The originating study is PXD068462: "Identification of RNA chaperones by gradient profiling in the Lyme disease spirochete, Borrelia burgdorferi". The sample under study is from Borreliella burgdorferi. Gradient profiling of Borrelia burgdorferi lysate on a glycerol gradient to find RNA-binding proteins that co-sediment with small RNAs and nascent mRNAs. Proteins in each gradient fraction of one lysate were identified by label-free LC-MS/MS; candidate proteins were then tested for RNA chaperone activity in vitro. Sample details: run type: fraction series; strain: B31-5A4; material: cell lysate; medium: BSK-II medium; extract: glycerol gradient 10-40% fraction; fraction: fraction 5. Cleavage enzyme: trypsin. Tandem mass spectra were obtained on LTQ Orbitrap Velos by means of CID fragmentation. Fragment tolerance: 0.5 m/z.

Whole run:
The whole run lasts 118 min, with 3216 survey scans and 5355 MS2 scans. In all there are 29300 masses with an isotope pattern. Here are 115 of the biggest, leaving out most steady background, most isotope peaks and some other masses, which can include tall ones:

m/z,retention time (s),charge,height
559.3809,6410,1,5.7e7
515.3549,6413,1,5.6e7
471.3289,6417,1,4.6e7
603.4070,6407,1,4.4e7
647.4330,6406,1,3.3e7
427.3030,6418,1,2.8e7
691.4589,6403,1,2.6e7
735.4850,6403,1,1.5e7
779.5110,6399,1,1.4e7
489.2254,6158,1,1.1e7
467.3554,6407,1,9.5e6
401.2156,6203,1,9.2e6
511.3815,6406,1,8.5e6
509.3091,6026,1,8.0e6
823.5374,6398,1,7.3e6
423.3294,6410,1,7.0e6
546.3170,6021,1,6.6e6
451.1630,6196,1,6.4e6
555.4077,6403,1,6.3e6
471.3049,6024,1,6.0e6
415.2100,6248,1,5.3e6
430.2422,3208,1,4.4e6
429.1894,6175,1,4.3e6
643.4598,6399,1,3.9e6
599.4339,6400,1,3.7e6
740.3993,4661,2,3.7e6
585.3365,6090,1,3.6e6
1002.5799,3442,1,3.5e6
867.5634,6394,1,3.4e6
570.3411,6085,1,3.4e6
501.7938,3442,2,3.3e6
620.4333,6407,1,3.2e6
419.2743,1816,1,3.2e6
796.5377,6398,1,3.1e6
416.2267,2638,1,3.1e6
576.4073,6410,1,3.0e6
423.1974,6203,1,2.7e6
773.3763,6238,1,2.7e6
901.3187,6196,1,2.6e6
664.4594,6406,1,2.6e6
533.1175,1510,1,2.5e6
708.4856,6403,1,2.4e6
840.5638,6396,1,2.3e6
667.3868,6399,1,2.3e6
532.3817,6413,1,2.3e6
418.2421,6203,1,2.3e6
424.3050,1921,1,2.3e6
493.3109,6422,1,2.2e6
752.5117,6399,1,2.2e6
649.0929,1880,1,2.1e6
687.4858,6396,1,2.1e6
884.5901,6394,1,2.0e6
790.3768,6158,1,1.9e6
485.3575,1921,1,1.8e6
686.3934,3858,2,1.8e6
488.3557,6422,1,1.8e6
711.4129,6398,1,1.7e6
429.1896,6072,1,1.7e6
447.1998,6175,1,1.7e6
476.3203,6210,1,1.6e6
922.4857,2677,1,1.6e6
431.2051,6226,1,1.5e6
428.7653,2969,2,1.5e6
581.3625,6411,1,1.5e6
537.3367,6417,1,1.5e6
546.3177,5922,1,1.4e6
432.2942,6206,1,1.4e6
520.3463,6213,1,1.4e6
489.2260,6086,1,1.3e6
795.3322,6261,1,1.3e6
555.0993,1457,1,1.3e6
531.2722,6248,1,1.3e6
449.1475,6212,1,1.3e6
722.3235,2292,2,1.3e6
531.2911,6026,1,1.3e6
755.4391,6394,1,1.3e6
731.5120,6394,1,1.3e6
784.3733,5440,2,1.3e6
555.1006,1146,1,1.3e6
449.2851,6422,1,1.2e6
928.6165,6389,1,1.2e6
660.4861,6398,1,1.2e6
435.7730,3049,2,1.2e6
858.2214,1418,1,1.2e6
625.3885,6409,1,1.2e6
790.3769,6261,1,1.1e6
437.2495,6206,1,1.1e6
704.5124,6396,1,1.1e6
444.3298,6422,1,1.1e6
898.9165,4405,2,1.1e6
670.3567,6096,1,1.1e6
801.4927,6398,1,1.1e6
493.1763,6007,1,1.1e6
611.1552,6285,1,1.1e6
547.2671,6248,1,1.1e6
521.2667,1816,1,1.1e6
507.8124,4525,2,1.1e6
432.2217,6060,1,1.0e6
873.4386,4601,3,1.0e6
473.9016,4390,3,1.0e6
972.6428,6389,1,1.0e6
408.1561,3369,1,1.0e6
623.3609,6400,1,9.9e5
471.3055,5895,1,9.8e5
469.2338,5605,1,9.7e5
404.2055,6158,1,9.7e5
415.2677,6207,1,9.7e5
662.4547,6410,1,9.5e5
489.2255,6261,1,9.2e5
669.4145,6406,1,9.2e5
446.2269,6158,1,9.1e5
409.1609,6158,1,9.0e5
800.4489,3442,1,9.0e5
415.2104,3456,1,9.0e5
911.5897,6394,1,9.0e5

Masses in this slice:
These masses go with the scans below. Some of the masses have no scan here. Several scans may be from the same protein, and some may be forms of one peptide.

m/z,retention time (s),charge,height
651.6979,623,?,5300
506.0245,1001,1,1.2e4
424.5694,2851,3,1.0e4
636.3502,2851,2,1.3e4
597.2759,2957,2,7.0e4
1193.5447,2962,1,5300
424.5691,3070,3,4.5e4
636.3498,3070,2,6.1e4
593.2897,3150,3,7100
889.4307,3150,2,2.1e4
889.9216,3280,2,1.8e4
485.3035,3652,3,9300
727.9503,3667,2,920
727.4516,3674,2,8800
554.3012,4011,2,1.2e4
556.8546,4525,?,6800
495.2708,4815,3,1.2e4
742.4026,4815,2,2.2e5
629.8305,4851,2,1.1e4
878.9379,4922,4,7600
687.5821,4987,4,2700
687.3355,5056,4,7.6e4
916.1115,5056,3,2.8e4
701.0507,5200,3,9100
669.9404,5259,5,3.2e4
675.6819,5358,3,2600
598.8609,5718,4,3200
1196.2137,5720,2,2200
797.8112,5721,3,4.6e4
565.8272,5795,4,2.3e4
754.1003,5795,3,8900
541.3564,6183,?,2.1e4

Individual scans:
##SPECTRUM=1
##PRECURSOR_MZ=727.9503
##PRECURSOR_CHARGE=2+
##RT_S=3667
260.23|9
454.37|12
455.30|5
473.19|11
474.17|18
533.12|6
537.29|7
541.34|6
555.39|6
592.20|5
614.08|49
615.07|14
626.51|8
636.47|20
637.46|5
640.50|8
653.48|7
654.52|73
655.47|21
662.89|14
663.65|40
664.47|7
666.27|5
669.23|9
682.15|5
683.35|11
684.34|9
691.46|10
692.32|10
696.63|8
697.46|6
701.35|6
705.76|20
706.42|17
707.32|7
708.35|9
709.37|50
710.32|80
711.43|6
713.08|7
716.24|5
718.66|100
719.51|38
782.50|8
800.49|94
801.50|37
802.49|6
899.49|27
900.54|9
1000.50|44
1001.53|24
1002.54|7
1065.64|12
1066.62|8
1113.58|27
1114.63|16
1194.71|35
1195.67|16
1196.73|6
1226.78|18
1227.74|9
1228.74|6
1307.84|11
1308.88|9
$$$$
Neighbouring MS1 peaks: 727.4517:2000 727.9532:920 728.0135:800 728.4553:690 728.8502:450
Assigned peaks: {"260.23": "y2 +IK", "800.49": "y7", "899.49": "y8 +V", "1000.50": "y9 +T", "1113.58": "y10 +L", "1226.78": "y11 +I", "614.08": "y11^2+", "663.65": "y12^2+ +V", "454.37": "b4", "555.39": "b5 +T", "1065.64": "b10", "1194.71": "b11 +E", "1307.84": "b12 +I", "782.50": "y7-H2O", "537.29": "b5-H2O", "636.47": "b6-H2O", "654.52": "b6 or b12^2+", "718.66": "p-H2O^2+", "801.50": "y7 iso1", "900.54": "y8 iso1", "1001.53": "y9 iso1", "1066.62": "b10 iso1", "1114.63": "y10 iso1", "1195.67": "b11 iso1", "1227.74": "y11 iso1", "1308.88": "b12 iso1"}
What it could be:
1. KVILTVPAKDEIK as its M+1 isotope [0.99]
Protein: Glyceraldehyde-3-phosphate dehydrogenase (gap, P46795)

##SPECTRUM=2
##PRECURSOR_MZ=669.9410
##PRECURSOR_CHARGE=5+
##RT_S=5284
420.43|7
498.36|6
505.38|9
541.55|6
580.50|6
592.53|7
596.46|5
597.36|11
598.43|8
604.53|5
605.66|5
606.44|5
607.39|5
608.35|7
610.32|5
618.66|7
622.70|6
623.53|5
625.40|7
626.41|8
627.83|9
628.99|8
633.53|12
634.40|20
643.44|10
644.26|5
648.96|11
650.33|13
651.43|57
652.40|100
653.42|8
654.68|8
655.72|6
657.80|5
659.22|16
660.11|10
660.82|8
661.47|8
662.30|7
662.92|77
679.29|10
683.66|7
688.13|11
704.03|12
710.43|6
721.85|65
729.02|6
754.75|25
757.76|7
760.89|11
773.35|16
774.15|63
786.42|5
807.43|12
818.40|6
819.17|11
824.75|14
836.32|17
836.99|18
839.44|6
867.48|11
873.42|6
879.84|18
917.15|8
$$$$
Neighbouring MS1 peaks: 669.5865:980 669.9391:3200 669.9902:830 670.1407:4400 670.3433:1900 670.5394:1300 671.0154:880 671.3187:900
Assigned peaks: {"836.32": "y25^3+", "498.36": "b5", "710.43": "b7 +VI", "839.44": "b8 +E", "679.29": "y7-NH3", "597.36": "y6 or b6", "917.15": "y27^3+ or b27^3+"}
What it could be:
1. LGIDVVIESTGVFSSATSDKGGYLDHVNHAGAK as its M+1 isotope [0.40]
Protein: Glyceraldehyde-3-phosphate dehydrogenase (gap, P46795), if the peptide is right

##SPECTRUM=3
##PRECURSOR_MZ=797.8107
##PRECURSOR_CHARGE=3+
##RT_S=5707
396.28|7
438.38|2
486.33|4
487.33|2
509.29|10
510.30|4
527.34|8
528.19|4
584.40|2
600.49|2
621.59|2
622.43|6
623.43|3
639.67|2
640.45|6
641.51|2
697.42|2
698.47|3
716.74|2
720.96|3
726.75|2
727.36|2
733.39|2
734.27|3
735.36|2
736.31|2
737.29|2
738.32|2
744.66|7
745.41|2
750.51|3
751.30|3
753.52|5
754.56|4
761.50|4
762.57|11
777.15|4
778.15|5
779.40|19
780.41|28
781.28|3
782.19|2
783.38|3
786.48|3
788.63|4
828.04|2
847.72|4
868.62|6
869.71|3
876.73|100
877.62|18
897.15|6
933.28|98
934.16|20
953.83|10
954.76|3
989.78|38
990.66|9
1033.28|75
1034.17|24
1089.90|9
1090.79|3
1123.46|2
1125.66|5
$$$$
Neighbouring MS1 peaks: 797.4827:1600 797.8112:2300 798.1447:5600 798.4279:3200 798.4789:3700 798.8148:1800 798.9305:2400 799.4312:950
Assigned peaks: {"486.33": "y4", "698.47": "y6 +VL", "868.62": "y8 +GL", "828.04": "y17^2+", "876.73": "y18^2+ +P", "933.28": "y19^2+ +I", "989.78": "y20^2+ +I", "1033.28": "y21^2+ +S", "1089.90": "y22^2+ +L", "527.34": "b6", "640.45": "b7 +I", "762.57": "b17^2+", "847.72": "b19^2+ +GL", "897.15": "b20^2+ +V", "953.83": "b21^2+ +L", "396.28": "b5-H2O", "509.29": "b6-H2O", "487.33": "y4 iso1", "510.30": "b6-H2O iso1", "641.51": "b7 iso1", "869.71": "y8 iso1"}
What it could be:
1. AAALSIIPTSTGAAKAVGLVLPELK [0.99]
Protein: Glyceraldehyde-3-phosphate dehydrogenase (gap, P46795)

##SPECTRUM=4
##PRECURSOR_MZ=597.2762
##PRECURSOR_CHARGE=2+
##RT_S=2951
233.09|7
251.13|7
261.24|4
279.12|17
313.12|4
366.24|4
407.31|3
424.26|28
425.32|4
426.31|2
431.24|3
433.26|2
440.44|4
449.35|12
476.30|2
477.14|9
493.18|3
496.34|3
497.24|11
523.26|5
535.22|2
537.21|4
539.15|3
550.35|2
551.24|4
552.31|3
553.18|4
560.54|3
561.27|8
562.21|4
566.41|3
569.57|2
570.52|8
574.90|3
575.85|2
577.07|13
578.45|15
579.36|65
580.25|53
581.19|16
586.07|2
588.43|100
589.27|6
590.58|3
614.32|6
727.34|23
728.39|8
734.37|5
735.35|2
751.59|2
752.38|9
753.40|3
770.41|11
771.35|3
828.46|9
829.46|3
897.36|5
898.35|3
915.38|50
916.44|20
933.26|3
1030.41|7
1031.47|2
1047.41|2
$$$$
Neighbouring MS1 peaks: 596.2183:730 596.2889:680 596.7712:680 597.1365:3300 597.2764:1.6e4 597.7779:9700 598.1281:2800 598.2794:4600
Assigned peaks: {"424.26": "y3 +YNK", "523.26": "y4 +V", "727.34": "y6 +FG", "828.46": "y7 +T", "915.38": "y8 +S", "279.12": "b2 +YD", "366.24": "b3 +S", "614.32": "b5 +TF", "770.41": "b7 +GV", "1047.41": "b9 +YN", "897.36": "y8-H2O", "752.38": "b7-H2O", "251.13": "a2", "449.35": "b4-H2O or y8-H2O^2+", "588.43": "p-H2O^2+", "425.32": "y3 iso1", "728.39": "y6 iso1", "753.40": "b7-H2O iso1", "771.35": "b7 iso1", "829.46": "y7 iso1", "916.44": "y8 iso1"}
What it could be:
1. YDSTFGVYNK [0.99]
Protein: Glyceraldehyde-3-phosphate dehydrogenase (gap, P46795)

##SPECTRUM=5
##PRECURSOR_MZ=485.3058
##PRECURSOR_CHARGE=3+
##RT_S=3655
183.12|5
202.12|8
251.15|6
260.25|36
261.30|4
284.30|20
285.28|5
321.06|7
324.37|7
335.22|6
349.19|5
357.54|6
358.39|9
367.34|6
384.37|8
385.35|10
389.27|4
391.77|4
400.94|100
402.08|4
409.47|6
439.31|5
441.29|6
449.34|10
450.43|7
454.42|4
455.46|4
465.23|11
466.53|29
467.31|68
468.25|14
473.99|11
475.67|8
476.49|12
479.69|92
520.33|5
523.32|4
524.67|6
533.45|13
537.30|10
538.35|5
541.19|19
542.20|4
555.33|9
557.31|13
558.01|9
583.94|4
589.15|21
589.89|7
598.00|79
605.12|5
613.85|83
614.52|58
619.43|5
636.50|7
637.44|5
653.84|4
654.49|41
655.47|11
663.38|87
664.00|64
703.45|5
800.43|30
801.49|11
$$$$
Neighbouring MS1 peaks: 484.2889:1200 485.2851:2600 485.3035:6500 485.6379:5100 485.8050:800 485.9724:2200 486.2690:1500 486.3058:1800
Assigned peaks: {"260.25": "y2 +IK", "389.27": "y3 +E", "703.45": "y6 +AKD", "800.43": "y7 +P", "400.94": "y7^2+", "557.31": "y10^2+ +LTV", "613.85": "y11^2+ +I", "663.38": "y12^2+ +V", "454.42": "b4", "555.33": "b5 +T", "533.45": "b10^2+", "598.00": "b11^2+ +E", "537.30": "b5-H2O", "589.15": "b11-H2O^2+", "654.49": "b6 or b12^2+", "479.69": "p-H2O^3+", "801.49": "y7 iso1"}
What it could be:
1. KVILTVPAKDEIK [0.99]
Protein: Glyceraldehyde-3-phosphate dehydrogenase (gap, P46795)

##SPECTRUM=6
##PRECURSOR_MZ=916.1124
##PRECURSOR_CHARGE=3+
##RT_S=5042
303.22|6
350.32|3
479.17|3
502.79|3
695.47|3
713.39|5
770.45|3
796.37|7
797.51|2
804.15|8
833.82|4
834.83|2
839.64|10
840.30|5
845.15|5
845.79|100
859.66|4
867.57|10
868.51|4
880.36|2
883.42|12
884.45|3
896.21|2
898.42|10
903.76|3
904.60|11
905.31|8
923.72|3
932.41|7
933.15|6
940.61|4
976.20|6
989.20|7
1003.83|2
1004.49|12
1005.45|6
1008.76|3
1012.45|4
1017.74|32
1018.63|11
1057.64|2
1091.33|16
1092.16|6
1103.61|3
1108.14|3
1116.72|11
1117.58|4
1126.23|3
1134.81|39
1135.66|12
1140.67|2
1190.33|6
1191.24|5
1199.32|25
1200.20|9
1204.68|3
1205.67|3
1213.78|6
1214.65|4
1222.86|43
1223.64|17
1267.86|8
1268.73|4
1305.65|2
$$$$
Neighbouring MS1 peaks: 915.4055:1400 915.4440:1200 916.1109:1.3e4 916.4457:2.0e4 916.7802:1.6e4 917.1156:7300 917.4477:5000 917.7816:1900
Assigned peaks: {"303.22": "y2 +QR", "796.37": "y6", "867.57": "y7 +A", "1004.49": "y8 +H", "502.79": "y8^2+", "1103.61": "y9 +V", "1204.68": "y10 +T", "1305.65": "y11 +T", "804.15": "y14^2+ +GLM", "989.20": "y17^2+ +IEQ", "1017.74": "y18^2+ +G", "1091.33": "y19^2+ +F", "1134.81": "y20^2+ +S", "1199.32": "y21^2+ +E", "1267.86": "y22^2+ +H", "845.79": "y22^3+", "350.32": "b3 +VLH", "713.39": "b6 +ESF", "770.45": "b7 +G", "1012.45": "b9 +IE", "1140.67": "b10 +Q", "940.61": "b17^2+", "976.20": "b18^2+ +A", "1057.64": "b19^2+ +Y", "1108.14": "b20^2+ +T", "1222.86": "b22^2+ +ND", "839.64": "y22-H2O^3+", "695.47": "b6-H2O", "883.42": "b8 or y23^3+", "797.51": "y6 iso1", "868.51": "y7 iso1", "1005.45": "y8 iso1", "1205.67": "y10 iso1"}
What it could be:
1. VLHESFGIEQGLMTTVHAYTNDQR [0.99]
Protein: Glyceraldehyde-3-phosphate dehydrogenase (gap, P46795)

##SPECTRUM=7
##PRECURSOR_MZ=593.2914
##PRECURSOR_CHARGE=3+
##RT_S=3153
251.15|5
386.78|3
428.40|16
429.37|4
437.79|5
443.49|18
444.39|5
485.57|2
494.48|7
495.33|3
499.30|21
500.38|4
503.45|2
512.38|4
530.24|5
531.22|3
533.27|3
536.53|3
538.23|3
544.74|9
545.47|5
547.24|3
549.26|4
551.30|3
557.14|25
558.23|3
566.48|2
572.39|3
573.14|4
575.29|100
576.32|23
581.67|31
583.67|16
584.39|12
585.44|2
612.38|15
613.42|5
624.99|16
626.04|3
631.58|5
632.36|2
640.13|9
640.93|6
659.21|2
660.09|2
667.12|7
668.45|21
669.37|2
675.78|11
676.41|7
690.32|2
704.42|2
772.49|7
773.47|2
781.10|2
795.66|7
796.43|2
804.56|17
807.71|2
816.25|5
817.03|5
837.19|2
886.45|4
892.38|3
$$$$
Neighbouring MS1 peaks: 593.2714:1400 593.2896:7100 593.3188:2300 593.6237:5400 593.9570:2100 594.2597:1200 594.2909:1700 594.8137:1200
Assigned peaks: {"428.40": "y4", "499.30": "y5 +A", "612.38": "y6 +L", "772.49": "y7 +C[Carbamidomethyl]", "886.45": "y8 +N", "544.74": "y10^2+ +TT", "624.99": "y11^2+ +C[Carbamidomethyl]", "668.45": "y12^2+ +S", "804.56": "y15^2+ +SNA", "530.24": "b6", "690.32": "b7 +C[Carbamidomethyl]", "892.38": "b9 +TT", "583.67": "b11^2+ +NC[Carbamidomethyl]", "640.13": "b12^2+ +L", "675.78": "b13^2+ +A", "443.49": "b5 or y8^2+", "429.37": "y4 iso1", "500.38": "y5 iso1", "613.42": "y6 iso1"}
What it could be:
1. AVSNASC[Carbamidomethyl]TTNC[Carbamidomethyl]LAPLAK [0.99]
Protein: Glyceraldehyde-3-phosphate dehydrogenase (gap, P46795)

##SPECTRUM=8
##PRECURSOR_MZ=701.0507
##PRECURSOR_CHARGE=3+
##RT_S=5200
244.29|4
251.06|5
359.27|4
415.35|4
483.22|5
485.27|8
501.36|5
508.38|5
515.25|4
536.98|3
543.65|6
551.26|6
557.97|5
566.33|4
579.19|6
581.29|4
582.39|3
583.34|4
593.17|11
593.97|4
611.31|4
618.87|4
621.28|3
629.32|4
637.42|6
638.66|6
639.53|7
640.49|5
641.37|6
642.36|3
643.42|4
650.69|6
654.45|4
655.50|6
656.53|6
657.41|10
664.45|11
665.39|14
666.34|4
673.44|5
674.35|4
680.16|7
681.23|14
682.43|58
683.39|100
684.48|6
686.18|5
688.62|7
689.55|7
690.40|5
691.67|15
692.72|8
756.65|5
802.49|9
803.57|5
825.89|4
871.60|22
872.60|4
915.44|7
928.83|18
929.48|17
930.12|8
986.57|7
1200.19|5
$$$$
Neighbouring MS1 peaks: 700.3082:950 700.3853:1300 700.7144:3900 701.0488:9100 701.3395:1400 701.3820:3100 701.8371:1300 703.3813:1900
Assigned peaks: {"244.29": "y2 +PK", "359.27": "y3 +D", "802.49": "y7", "915.44": "y8 +I", "986.57": "y9 +A", "508.38": "b9^2+", "557.97": "b10^2+ +V", "593.17": "b11^2+ +A", "871.60": "b16^2+", "928.83": "b17^2+ +D", "657.41": "y12^2+ or b6-NH3", "803.57": "y7 iso1"}
What it could be:
1. IAFERGIDIVAINDLTDPK as its M+1 isotope [0.99]
Protein: Glyceraldehyde-3-phosphate dehydrogenase (gap, P46795)

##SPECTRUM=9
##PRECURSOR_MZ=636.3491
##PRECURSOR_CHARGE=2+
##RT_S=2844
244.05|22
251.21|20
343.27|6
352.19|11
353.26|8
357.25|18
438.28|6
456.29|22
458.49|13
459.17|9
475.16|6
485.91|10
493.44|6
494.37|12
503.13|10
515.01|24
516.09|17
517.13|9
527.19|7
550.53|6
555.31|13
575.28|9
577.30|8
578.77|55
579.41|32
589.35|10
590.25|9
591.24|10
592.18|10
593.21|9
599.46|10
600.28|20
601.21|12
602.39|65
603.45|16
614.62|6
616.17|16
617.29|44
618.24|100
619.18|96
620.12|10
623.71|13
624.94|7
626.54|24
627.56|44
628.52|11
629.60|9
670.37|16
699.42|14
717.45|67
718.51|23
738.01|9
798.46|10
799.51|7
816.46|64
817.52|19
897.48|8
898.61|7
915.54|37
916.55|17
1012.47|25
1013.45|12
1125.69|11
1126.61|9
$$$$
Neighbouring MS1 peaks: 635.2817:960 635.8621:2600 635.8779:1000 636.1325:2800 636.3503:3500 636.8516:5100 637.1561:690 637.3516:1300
Assigned peaks: {"602.39": "y5", "717.45": "y6 +D", "816.46": "y7 +V", "915.54": "y8 +V", "458.49": "y8^2+", "515.01": "y9^2+ +I", "550.53": "y10^2+ +A", "578.77": "y11^2+ +G", "244.05": "b3 +DGA", "357.25": "b4 +I", "456.29": "b5 +V", "555.31": "b6 +V", "670.37": "b7 +D", "1012.47": "b10 +GRE", "1125.69": "b11 +I", "798.46": "y7-H2O", "438.28": "b5-H2O", "699.42": "y6-H2O or a8", "627.56": "p-H2O^2+", "603.45": "y5 iso1", "718.51": "y6 iso1", "817.52": "y7 iso1", "916.55": "y8 iso1", "1013.45": "b10 iso1", "1126.61": "b11 iso1"}
What it could be:
1. DGAIVVDGREIK [0.99]
Protein: Glyceraldehyde-3-phosphate dehydrogenase (gap, P46795)

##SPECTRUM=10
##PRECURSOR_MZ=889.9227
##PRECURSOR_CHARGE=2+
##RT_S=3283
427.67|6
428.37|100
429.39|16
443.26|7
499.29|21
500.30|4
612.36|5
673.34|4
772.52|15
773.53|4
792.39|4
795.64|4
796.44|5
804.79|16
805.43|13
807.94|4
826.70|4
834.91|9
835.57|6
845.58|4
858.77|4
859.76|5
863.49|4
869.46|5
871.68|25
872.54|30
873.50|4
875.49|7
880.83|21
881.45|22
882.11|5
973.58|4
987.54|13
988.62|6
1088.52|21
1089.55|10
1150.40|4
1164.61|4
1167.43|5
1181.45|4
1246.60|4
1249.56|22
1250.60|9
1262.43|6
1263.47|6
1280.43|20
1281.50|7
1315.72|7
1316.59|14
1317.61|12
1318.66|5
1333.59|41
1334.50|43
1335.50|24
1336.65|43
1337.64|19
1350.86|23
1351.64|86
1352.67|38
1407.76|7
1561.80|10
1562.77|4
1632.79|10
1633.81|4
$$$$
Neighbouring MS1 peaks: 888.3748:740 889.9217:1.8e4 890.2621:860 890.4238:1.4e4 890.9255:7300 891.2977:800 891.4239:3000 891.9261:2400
Relative to scan 7, this peptide measures about 0.98 Da heavier. The peaks in common include that scan's y4, y5, y6, y7 and y15^2+.
Assigned peaks: {"428.37": "y4", "499.29": "y5 +A", "612.36": "y6 +L", "772.52": "y7 +C[Carbamidomethyl]", "1089.55": "y10 +TTN[Deamidated]", "1249.56": "y11 +C[Carbamidomethyl]", "1336.65": "y12 +S", "1407.76": "y13 +A", "804.79": "y15^2+ +SN", "443.26": "b5", "1167.43": "b11", "1280.43": "b12 +L", "1351.64": "b13 +A", "1561.80": "b15 +PL", "1632.79": "b16 +A", "869.46": "y8-H2O", "673.34": "b7-NH3", "875.49": "b9-NH3", "1150.40": "b11-NH3", "1263.47": "b12-NH3", "1333.59": "b13-H2O", "1334.50": "b13-NH3", "880.83": "p-H2O^2+", "429.39": "y4 iso1", "500.30": "y5 iso1", "773.53": "y7 iso1", "1250.60": "y11 iso1", "1281.50": "b12 iso1", "1335.50": "b13-NH3 iso1", "1337.64": "y12 iso1", "1352.67": "b13 iso1", "1562.77": "b15 iso1", "1633.81": "b16 iso1"}
What it could be:
1. AVSNASC[Carbamidomethyl]TTN[Deamidated]C[Carbamidomethyl]LAPLAK [0.60]
Protein: Glyceraldehyde-3-phosphate dehydrogenase (gap, P46795), if the peptide is right

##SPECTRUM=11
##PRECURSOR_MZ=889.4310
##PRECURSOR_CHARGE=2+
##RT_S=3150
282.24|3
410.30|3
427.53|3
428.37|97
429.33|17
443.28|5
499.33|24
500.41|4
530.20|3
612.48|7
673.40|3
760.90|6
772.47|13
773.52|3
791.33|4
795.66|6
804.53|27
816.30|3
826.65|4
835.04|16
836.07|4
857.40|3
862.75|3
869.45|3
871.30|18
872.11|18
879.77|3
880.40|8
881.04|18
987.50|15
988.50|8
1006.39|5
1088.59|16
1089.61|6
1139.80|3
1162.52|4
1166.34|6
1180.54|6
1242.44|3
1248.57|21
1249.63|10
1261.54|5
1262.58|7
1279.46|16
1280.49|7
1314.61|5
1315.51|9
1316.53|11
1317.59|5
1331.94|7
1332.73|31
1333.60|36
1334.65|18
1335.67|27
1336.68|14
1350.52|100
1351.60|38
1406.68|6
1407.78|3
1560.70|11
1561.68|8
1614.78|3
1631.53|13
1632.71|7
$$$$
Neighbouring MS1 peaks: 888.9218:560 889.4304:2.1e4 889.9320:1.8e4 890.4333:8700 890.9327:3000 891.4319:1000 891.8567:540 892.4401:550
The same neutral mass as scan 7, at another charge and at about the same time. Recurring here: that scan's b6, y4, y5, y6, y7 and y15^2+.
Assigned peaks: {"428.37": "y4", "499.33": "y5 +A", "612.48": "y6 +L", "772.47": "y7 +C[Carbamidomethyl]", "987.50": "y9 +TN", "1088.59": "y10 +T", "1248.57": "y11 +C[Carbamidomethyl]", "1335.67": "y12 +S", "1406.68": "y13 +A", "760.90": "y14^2+ +N", "804.53": "y15^2+ +S", "443.28": "b5", "530.20": "b6 +S", "791.33": "b8 +C[Carbamidomethyl]T", "1006.39": "b10 +TN", "1166.34": "b11 +C[Carbamidomethyl]", "1279.46": "b12 +L", "1350.52": "b13 +A", "1560.70": "b15 +PL", "410.30": "y4-H2O", "869.45": "y8-NH3", "1261.54": "b12-H2O", "1262.58": "b12-NH3", "1333.60": "b13-NH3", "1614.78": "b16-NH3", "880.40": "p-H2O^2+", "429.33": "y4 iso1", "500.41": "y5 iso1", "773.52": "y7 iso1", "1089.61": "y10 iso1", "1249.63": "y11 iso1", "1280.49": "b12 iso1", "1334.65": "b13-NH3 iso1", "1336.68": "y12 iso1", "1351.60": "b13 iso1", "1407.78": "y13 iso1", "1561.68": "b15 iso1"}
What it could be:
1. AVSNASC[Carbamidomethyl]TTNC[Carbamidomethyl]LAPLAK [0.99]
Protein: Glyceraldehyde-3-phosphate dehydrogenase (gap, P46795)

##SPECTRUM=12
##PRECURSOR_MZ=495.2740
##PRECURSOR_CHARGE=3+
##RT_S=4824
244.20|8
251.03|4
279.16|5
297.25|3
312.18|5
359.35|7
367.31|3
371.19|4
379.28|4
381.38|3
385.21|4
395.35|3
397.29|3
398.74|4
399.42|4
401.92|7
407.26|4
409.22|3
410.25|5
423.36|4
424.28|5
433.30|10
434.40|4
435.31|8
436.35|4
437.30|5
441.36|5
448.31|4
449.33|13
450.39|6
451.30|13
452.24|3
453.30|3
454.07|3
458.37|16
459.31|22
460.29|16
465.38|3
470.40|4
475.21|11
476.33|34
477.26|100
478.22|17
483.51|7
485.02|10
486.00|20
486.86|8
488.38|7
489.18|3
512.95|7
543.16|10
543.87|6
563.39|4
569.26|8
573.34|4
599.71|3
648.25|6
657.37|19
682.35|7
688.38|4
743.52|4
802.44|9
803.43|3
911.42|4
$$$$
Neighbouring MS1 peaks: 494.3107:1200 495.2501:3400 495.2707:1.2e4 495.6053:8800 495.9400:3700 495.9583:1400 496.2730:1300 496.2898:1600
Assigned peaks: {"244.20": "y2 +PK", "359.35": "y3 +D", "573.34": "y5 +LT", "688.38": "y6 +D", "802.44": "y7 +N", "458.37": "y8^2+ +I", "543.16": "y10^2+ +VA", "657.37": "y12^2+ +DI", "569.26": "b6", "682.35": "b7 +I", "911.42": "b9 +ND", "449.33": "y8-H2O^2+", "485.02": "y9-H2O^2+", "803.43": "y7 iso1"}
What it could be:
1. GIDIVAINDLTDPK [0.90]
Protein: Glyceraldehyde-3-phosphate dehydrogenase (gap, P46795)

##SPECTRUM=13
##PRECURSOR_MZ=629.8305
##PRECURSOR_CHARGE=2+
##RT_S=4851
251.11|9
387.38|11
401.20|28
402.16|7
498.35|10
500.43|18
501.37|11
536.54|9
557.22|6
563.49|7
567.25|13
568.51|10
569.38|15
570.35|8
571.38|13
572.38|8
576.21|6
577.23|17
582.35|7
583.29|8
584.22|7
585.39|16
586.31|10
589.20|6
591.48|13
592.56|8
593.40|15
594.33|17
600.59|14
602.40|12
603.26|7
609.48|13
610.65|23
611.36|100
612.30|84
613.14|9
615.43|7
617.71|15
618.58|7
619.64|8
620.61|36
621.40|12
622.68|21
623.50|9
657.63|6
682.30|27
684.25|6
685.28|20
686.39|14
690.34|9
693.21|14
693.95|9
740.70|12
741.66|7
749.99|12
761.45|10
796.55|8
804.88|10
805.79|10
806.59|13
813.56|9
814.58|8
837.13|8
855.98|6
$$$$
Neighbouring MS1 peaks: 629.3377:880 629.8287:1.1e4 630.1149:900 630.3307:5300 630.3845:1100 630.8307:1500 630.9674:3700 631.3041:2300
Assigned peaks: {"577.23": "y5", "690.34": "y6 +I", "761.45": "y7 +A", "498.35": "b5", "569.38": "b6 +A", "682.30": "b7 +I", "796.55": "b8 +N", "620.61": "p-H2O^2+"}
What it could be:
1. GIDIVAINDLTD [0.40]
Protein: Glyceraldehyde-3-phosphate dehydrogenase (gap, P46795), if the peptide is right

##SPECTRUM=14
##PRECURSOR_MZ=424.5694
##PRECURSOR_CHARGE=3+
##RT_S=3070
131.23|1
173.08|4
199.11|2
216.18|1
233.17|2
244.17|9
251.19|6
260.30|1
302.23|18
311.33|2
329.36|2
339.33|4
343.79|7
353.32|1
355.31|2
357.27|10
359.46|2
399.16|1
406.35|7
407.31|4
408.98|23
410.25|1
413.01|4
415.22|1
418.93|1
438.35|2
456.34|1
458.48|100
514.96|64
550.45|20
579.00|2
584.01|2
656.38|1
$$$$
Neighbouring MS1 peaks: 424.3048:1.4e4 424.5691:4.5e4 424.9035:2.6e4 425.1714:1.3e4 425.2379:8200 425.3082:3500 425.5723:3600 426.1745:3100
Same neutral mass as scan 9, at another charge, but 4 min later. The peaks in common include that scan's b3, b4, y8^2+, y9^2+, y10^2+ and y11^2+.
Assigned peaks: {"408.98": "y7^2+", "458.48": "y8^2+ +V", "514.96": "y9^2+ +I", "343.79": "y9^3+", "550.45": "y10^2+ +A", "579.00": "y11^2+ +G", "173.08": "b2 +DG", "244.17": "b3 +A", "357.27": "b4 +I", "339.33": "b4-H2O"}
What it could be:
1. DGAIVVDGREIK [0.99]
Protein: Glyceraldehyde-3-phosphate dehydrogenase (gap, P46795)

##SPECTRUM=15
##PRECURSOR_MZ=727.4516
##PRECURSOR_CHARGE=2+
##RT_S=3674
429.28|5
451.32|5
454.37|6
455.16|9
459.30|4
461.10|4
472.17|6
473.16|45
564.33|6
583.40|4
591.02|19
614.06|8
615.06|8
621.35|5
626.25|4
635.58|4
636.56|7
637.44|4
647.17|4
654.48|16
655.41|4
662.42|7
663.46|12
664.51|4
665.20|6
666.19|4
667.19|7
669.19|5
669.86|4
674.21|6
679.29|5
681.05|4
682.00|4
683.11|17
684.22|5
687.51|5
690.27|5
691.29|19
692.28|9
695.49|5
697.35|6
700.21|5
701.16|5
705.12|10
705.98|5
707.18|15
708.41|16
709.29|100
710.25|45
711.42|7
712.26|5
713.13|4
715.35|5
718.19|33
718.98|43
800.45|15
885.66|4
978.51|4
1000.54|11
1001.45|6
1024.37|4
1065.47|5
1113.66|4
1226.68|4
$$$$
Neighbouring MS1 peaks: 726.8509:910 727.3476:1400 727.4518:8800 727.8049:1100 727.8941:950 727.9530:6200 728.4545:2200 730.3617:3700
Same neutral mass as scan 5, in a different charge state and at about the same time. The peaks in common include scan 5's b4, y7 and y12^2+.
Assigned peaks: {"800.45": "y7", "1000.54": "y9 +TV", "1113.66": "y10 +L", "1226.68": "y11 +I", "663.46": "y12^2+ +V", "454.37": "b4", "654.48": "b6 +TV", "636.56": "b6-H2O", "718.19": "p-H2O^2+", "655.41": "b6 iso1", "1001.45": "y9 iso1"}
What it could be:
1. KVILTVPAKDEIK [0.95]
Protein: Glyceraldehyde-3-phosphate dehydrogenase (gap, P46795)

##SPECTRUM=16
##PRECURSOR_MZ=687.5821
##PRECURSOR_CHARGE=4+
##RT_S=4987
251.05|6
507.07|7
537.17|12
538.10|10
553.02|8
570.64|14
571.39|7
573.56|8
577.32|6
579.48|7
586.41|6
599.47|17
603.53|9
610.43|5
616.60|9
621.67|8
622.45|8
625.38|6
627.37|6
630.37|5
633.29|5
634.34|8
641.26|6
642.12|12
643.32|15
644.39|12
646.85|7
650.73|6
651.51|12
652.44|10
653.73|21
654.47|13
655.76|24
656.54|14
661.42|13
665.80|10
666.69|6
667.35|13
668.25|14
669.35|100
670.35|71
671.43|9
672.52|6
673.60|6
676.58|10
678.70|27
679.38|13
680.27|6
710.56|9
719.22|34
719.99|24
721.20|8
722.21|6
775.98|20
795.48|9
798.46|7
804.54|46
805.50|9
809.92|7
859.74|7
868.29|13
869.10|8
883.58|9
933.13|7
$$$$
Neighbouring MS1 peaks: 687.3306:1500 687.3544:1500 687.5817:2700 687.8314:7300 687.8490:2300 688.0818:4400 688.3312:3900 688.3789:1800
Assigned peaks: {"634.34": "y5", "868.29": "y7 +AY", "553.02": "y9^2+ +VH", "603.53": "y10^2+ +T", "719.22": "y12^2+ +MT", "775.98": "y13^2+ +L", "804.54": "y14^2+ +G", "933.13": "y16^2+ +EQ", "599.47": "b11^2+", "655.76": "b12^2+ +L", "883.58": "b8 or y23^3+", "869.10": "y7 iso1"}
What it could be:
1. VLHESFGIEQGLMTTVHAYTN[Deamidated]DQR [0.50]
2. VLHESFGIEQGLMTTVHAYTNDQ[Deamidated]R [0.40]
Protein: Glyceraldehyde-3-phosphate dehydrogenase (gap, P46795)

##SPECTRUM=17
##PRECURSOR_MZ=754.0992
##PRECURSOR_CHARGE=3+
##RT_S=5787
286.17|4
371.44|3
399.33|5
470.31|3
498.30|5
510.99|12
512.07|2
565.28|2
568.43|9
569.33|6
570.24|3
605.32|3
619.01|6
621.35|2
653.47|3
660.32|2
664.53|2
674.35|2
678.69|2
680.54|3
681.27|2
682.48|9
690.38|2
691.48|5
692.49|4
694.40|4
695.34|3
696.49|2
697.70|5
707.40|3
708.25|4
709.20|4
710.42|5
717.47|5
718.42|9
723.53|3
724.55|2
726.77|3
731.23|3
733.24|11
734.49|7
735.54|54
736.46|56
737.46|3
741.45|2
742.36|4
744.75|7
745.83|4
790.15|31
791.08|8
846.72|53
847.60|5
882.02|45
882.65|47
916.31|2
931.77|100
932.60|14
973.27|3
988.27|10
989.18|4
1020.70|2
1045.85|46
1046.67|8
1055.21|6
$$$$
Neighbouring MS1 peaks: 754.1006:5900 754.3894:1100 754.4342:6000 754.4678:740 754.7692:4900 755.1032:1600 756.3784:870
Relative to scan 12, this peptide measures about 776.48 Da heavier. Recurring here: scan 12's b7. Shifted by that mass, divided by the ion's charge: that scan's y2 to 1020.70 (y9 here), y8^2+ to 846.72 (y15^2+ here), y10^2+ to 931.77 (y17^2+ here), y12^2+ to 1045.85 (y19^2+ here).
Assigned peaks: {"694.40": "y6", "1020.70": "y9 +PKT", "510.99": "y9^2+", "568.43": "y10^2+ +D", "619.01": "y11^2+ +T", "790.15": "y14^2+ +NDL", "846.72": "y15^2+ +I", "882.02": "y16^2+ +A", "931.77": "y17^2+ +V", "988.27": "y18^2+ +I", "1045.85": "y19^2+ +D", "735.54": "y20^3+ +I", "286.17": "b3 +GID", "399.33": "b4 +I", "498.30": "b5 +V", "682.48": "b7 +AI", "733.24": "y13^2+ or b14^2+"}
What it could be:
1. GIDIVAINDLTDPKTLAHLLK [0.99]
Protein: Glyceraldehyde-3-phosphate dehydrogenase (gap, P46795)

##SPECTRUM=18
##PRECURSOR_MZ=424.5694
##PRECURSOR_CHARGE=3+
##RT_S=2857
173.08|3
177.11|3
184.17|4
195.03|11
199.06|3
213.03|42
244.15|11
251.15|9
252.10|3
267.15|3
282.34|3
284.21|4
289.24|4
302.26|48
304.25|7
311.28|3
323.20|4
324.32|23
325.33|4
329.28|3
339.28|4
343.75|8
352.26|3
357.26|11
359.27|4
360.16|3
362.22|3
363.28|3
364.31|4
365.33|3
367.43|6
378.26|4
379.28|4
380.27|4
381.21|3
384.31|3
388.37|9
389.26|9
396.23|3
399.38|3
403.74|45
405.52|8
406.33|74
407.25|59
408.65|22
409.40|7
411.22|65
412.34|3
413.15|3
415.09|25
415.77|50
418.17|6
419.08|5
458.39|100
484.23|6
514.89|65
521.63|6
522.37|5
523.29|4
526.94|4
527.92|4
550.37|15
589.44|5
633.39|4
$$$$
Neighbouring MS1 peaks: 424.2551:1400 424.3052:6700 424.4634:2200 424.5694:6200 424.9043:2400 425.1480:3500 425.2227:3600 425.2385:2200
The same precursor as scan 14, but 4 min earlier. Shared peaks include scan 14's b2, b3, b4, y7^2+, y8^2+, y9^2+, y9^3+ and y10^2+.
Assigned peaks: {"389.26": "y3 +EIK", "408.65": "y7^2+", "458.39": "y8^2+ +V", "514.89": "y9^2+ +I", "343.75": "y9^3+", "550.37": "y10^2+ +A", "173.08": "b2 +DG", "244.15": "b3 +A", "357.26": "b4 +I"}
What it could be:
1. DGAIVVDGREIK [0.95]
Protein: Glyceraldehyde-3-phosphate dehydrogenase (gap, P46795)

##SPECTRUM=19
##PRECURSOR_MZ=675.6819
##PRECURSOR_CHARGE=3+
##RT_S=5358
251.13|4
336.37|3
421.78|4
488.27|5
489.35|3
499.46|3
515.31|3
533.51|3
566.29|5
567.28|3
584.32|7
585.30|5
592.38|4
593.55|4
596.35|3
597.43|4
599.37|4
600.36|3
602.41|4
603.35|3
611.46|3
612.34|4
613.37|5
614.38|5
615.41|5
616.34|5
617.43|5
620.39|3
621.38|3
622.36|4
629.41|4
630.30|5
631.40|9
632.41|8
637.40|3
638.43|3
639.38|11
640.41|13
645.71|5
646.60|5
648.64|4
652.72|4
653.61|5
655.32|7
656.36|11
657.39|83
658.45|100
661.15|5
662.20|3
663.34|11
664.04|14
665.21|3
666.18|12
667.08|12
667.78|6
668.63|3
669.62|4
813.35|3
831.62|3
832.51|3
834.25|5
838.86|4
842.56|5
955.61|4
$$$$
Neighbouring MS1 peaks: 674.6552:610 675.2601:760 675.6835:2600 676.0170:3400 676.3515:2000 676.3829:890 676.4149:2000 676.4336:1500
Assigned peaks: {"658.45": "y13^2+", "597.43": "b6", "666.18": "b13^2+"}
What it could be:
1. LGIDVVIESTGVFSSATSDK [0.85]
Protein: Glyceraldehyde-3-phosphate dehydrogenase (gap, P46795)

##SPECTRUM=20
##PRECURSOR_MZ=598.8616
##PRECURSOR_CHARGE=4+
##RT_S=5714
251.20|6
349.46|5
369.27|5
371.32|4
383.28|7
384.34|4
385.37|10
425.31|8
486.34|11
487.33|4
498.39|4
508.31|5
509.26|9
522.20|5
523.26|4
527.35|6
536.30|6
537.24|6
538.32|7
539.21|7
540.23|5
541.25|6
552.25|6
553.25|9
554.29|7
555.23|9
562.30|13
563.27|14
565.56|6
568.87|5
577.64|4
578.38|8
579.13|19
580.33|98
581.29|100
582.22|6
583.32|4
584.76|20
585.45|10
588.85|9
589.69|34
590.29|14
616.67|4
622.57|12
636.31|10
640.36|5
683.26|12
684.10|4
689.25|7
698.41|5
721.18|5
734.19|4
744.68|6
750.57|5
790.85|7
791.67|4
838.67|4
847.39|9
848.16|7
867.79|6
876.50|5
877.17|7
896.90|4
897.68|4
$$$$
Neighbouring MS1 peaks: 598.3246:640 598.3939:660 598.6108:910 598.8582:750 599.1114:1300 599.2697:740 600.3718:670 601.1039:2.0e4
Assigned peaks: {"486.34": "y4", "698.41": "y6 +VL", "584.76": "y18^3+", "527.35": "b6", "640.36": "b7 +I", "847.39": "b19^2+", "581.29": "y5-H2O", "509.26": "b6-H2O", "622.57": "y19^3+ or b7-H2O", "683.26": "y14^2+ or y21-H2O^3+", "487.33": "y4 iso1", "582.22": "y5-H2O iso1"}
What it could be:
1. AAALSIIPTSTGAAKAVGLVLPELK as its M+1 isotope [0.99]
Protein: Glyceraldehyde-3-phosphate dehydrogenase (gap, P46795)

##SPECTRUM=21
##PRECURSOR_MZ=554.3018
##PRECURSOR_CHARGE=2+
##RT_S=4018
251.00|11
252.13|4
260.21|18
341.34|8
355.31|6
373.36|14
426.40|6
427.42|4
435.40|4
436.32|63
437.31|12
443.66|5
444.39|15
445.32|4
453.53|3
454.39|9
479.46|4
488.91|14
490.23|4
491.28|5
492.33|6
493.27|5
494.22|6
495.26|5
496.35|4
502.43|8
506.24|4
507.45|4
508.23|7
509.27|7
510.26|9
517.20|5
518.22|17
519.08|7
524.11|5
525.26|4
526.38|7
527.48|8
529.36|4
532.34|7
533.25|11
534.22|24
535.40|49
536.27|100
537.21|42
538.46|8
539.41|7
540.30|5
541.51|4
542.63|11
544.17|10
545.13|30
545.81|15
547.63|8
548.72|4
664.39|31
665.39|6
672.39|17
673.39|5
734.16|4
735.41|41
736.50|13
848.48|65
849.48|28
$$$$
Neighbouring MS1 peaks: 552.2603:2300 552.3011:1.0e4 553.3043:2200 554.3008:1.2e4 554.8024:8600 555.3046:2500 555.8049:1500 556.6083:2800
Assigned peaks: {"436.32": "y4", "664.39": "y6 +IN[Deamidated]", "735.41": "y7 +A", "848.48": "y8 +L", "488.91": "y9^2+ +K", "260.21": "b2 +MK", "373.36": "b3 +L", "444.39": "b4 +A", "672.39": "b6 +IN[Deamidated]", "533.25": "y5-H2O", "534.22": "y5-NH3", "355.31": "b3-H2O", "426.40": "b4-H2O", "529.36": "a5", "437.31": "y4 iso1", "445.32": "b4 iso1", "665.39": "y6 iso1", "673.39": "b6 iso1", "736.50": "y7 iso1", "849.48": "y8 iso1"}
What it could be:
1. MKLAIN[Deamidated]GFGR [0.98]
Protein: Glyceraldehyde-3-phosphate dehydrogenase (gap, P46795)

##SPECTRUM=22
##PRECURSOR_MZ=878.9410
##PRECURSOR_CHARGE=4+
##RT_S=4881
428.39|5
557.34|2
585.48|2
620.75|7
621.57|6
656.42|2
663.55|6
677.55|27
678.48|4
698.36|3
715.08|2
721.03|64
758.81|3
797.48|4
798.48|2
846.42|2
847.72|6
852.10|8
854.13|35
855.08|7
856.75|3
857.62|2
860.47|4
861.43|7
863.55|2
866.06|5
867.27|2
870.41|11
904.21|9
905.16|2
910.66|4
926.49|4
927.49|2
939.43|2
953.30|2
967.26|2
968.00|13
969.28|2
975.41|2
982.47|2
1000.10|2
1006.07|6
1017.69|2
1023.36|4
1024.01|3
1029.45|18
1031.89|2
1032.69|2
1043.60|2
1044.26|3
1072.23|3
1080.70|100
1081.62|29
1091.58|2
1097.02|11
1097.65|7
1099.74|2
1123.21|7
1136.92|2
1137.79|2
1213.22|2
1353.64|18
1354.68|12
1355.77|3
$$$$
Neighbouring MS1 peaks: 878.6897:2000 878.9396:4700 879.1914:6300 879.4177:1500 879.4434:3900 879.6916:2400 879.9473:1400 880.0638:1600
Assigned peaks: none
What it could be: no reliable match

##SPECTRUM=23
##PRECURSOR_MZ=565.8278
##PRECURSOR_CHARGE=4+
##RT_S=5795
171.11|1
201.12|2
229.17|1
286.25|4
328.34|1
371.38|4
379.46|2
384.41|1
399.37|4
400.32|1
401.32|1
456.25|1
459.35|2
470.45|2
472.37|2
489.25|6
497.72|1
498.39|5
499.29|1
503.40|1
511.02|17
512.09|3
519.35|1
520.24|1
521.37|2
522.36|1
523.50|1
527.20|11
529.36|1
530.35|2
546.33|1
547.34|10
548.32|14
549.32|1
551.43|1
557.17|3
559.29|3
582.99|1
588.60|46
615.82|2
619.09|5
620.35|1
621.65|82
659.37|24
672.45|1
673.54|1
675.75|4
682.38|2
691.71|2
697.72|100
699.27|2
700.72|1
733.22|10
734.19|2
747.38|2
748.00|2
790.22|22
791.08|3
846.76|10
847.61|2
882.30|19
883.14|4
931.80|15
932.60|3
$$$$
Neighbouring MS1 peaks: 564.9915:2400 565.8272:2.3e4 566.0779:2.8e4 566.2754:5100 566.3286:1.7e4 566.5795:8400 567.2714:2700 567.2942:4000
The same neutral mass as scan 17, at another charge and at about the same time. The peaks in common include that scan's b4, b5, y9^2+, y11^2+, y14^2+, y15^2+, y16^2+ and y17^2+.
Assigned peaks: {"511.02": "y9^2+", "619.09": "y11^2+ +TD", "675.75": "y12^2+ +L", "733.22": "y13^2+ +D", "489.25": "y13^3+", "790.22": "y14^2+ +N", "527.20": "y14^3+", "846.76": "y15^2+ +I", "882.30": "y16^2+ +A", "588.60": "y16^3+", "931.80": "y17^2+ +V", "659.37": "y18^3+ +I", "697.72": "y19^3+ +D", "286.25": "b3 +GID", "399.37": "b4 +I", "498.39": "b5 +V", "371.38": "a4", "400.32": "b4 iso1", "499.29": "b5 iso1"}
What it could be:
1. GIDIVAINDLTDPKTLAHLLK [0.99]
Protein: Glyceraldehyde-3-phosphate dehydrogenase (gap, P46795)

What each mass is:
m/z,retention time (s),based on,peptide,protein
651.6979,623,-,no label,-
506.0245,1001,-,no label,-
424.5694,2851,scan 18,DGAIVVDGREIK,gap
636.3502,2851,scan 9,DGAIVVDGREIK,gap
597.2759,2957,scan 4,YDSTFGVYNK,gap
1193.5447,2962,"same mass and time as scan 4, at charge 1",YDSTFGVYNK,gap
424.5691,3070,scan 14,DGAIVVDGREIK,gap
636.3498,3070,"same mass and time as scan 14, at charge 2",DGAIVVDGREIK,gap
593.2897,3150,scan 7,AVSNASC[Carbamidomethyl]TTNC[Carbamidomethyl]LAPLAK,gap
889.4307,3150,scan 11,AVSNASC[Carbamidomethyl]TTNC[Carbamidomethyl]LAPLAK,gap
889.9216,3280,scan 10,AVSNASC[Carbamidomethyl]TTN[Deamidated]C[Carbamidomethyl]LAPLAK (uncertain),"gap, if the peptide is right"
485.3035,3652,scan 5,KVILTVPAKDEIK,gap
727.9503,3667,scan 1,KVILTVPAKDEIK as its M+1 isotope,gap
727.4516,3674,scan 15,KVILTVPAKDEIK,gap
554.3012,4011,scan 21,MKLAIN[Deamidated]GFGR,gap
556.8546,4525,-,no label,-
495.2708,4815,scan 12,GIDIVAINDLTDPK,gap
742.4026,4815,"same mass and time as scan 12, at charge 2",GIDIVAINDLTDPK,gap
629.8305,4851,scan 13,GIDIVAINDLTD (only a guess),"gap, if the peptide is right"
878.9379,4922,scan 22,no label,-
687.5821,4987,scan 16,VLHESFGIEQGLMTTVHAYTN[Deamidated]DQR (site uncertain),gap
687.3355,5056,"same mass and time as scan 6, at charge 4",VLHESFGIEQGLMTTVHAYTNDQR,gap
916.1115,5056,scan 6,VLHESFGIEQGLMTTVHAYTNDQR,gap
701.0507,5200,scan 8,IAFERGIDIVAINDLTDPK as its M+1 isotope,gap
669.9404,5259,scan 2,LGIDVVIESTGVFSSATSDKGGYLDHVNHAGAK as its M+1 isotope (only a guess),"gap, if the peptide is right"
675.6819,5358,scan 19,LGIDVVIESTGVFSSATSDK,gap
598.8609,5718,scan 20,AAALSIIPTSTGAAKAVGLVLPELK as its M+1 isotope,gap
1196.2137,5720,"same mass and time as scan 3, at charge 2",AAALSIIPTSTGAAKAVGLVLPELK,gap
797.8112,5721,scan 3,AAALSIIPTSTGAAKAVGLVLPELK,gap
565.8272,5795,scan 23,GIDIVAINDLTDPKTLAHLLK,gap
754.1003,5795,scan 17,GIDIVAINDLTDPKTLAHLLK,gap
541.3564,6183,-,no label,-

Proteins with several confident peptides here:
- Scans 1, 3, 4, 5, 6, 7, 8, 9, 11, 12, 14, 15, 16, 17, 18, 19, 20, 21 and 23: 11 peptides of Glyceraldehyde-3-phosphate dehydrogenase (gap, P46795). These scans cover residues 1-10, 18-53, 59-70, 85-104, 118-130, 147-187 and 201-225 of its 335 residues. Scans 2, 10 and 13 may belong here too.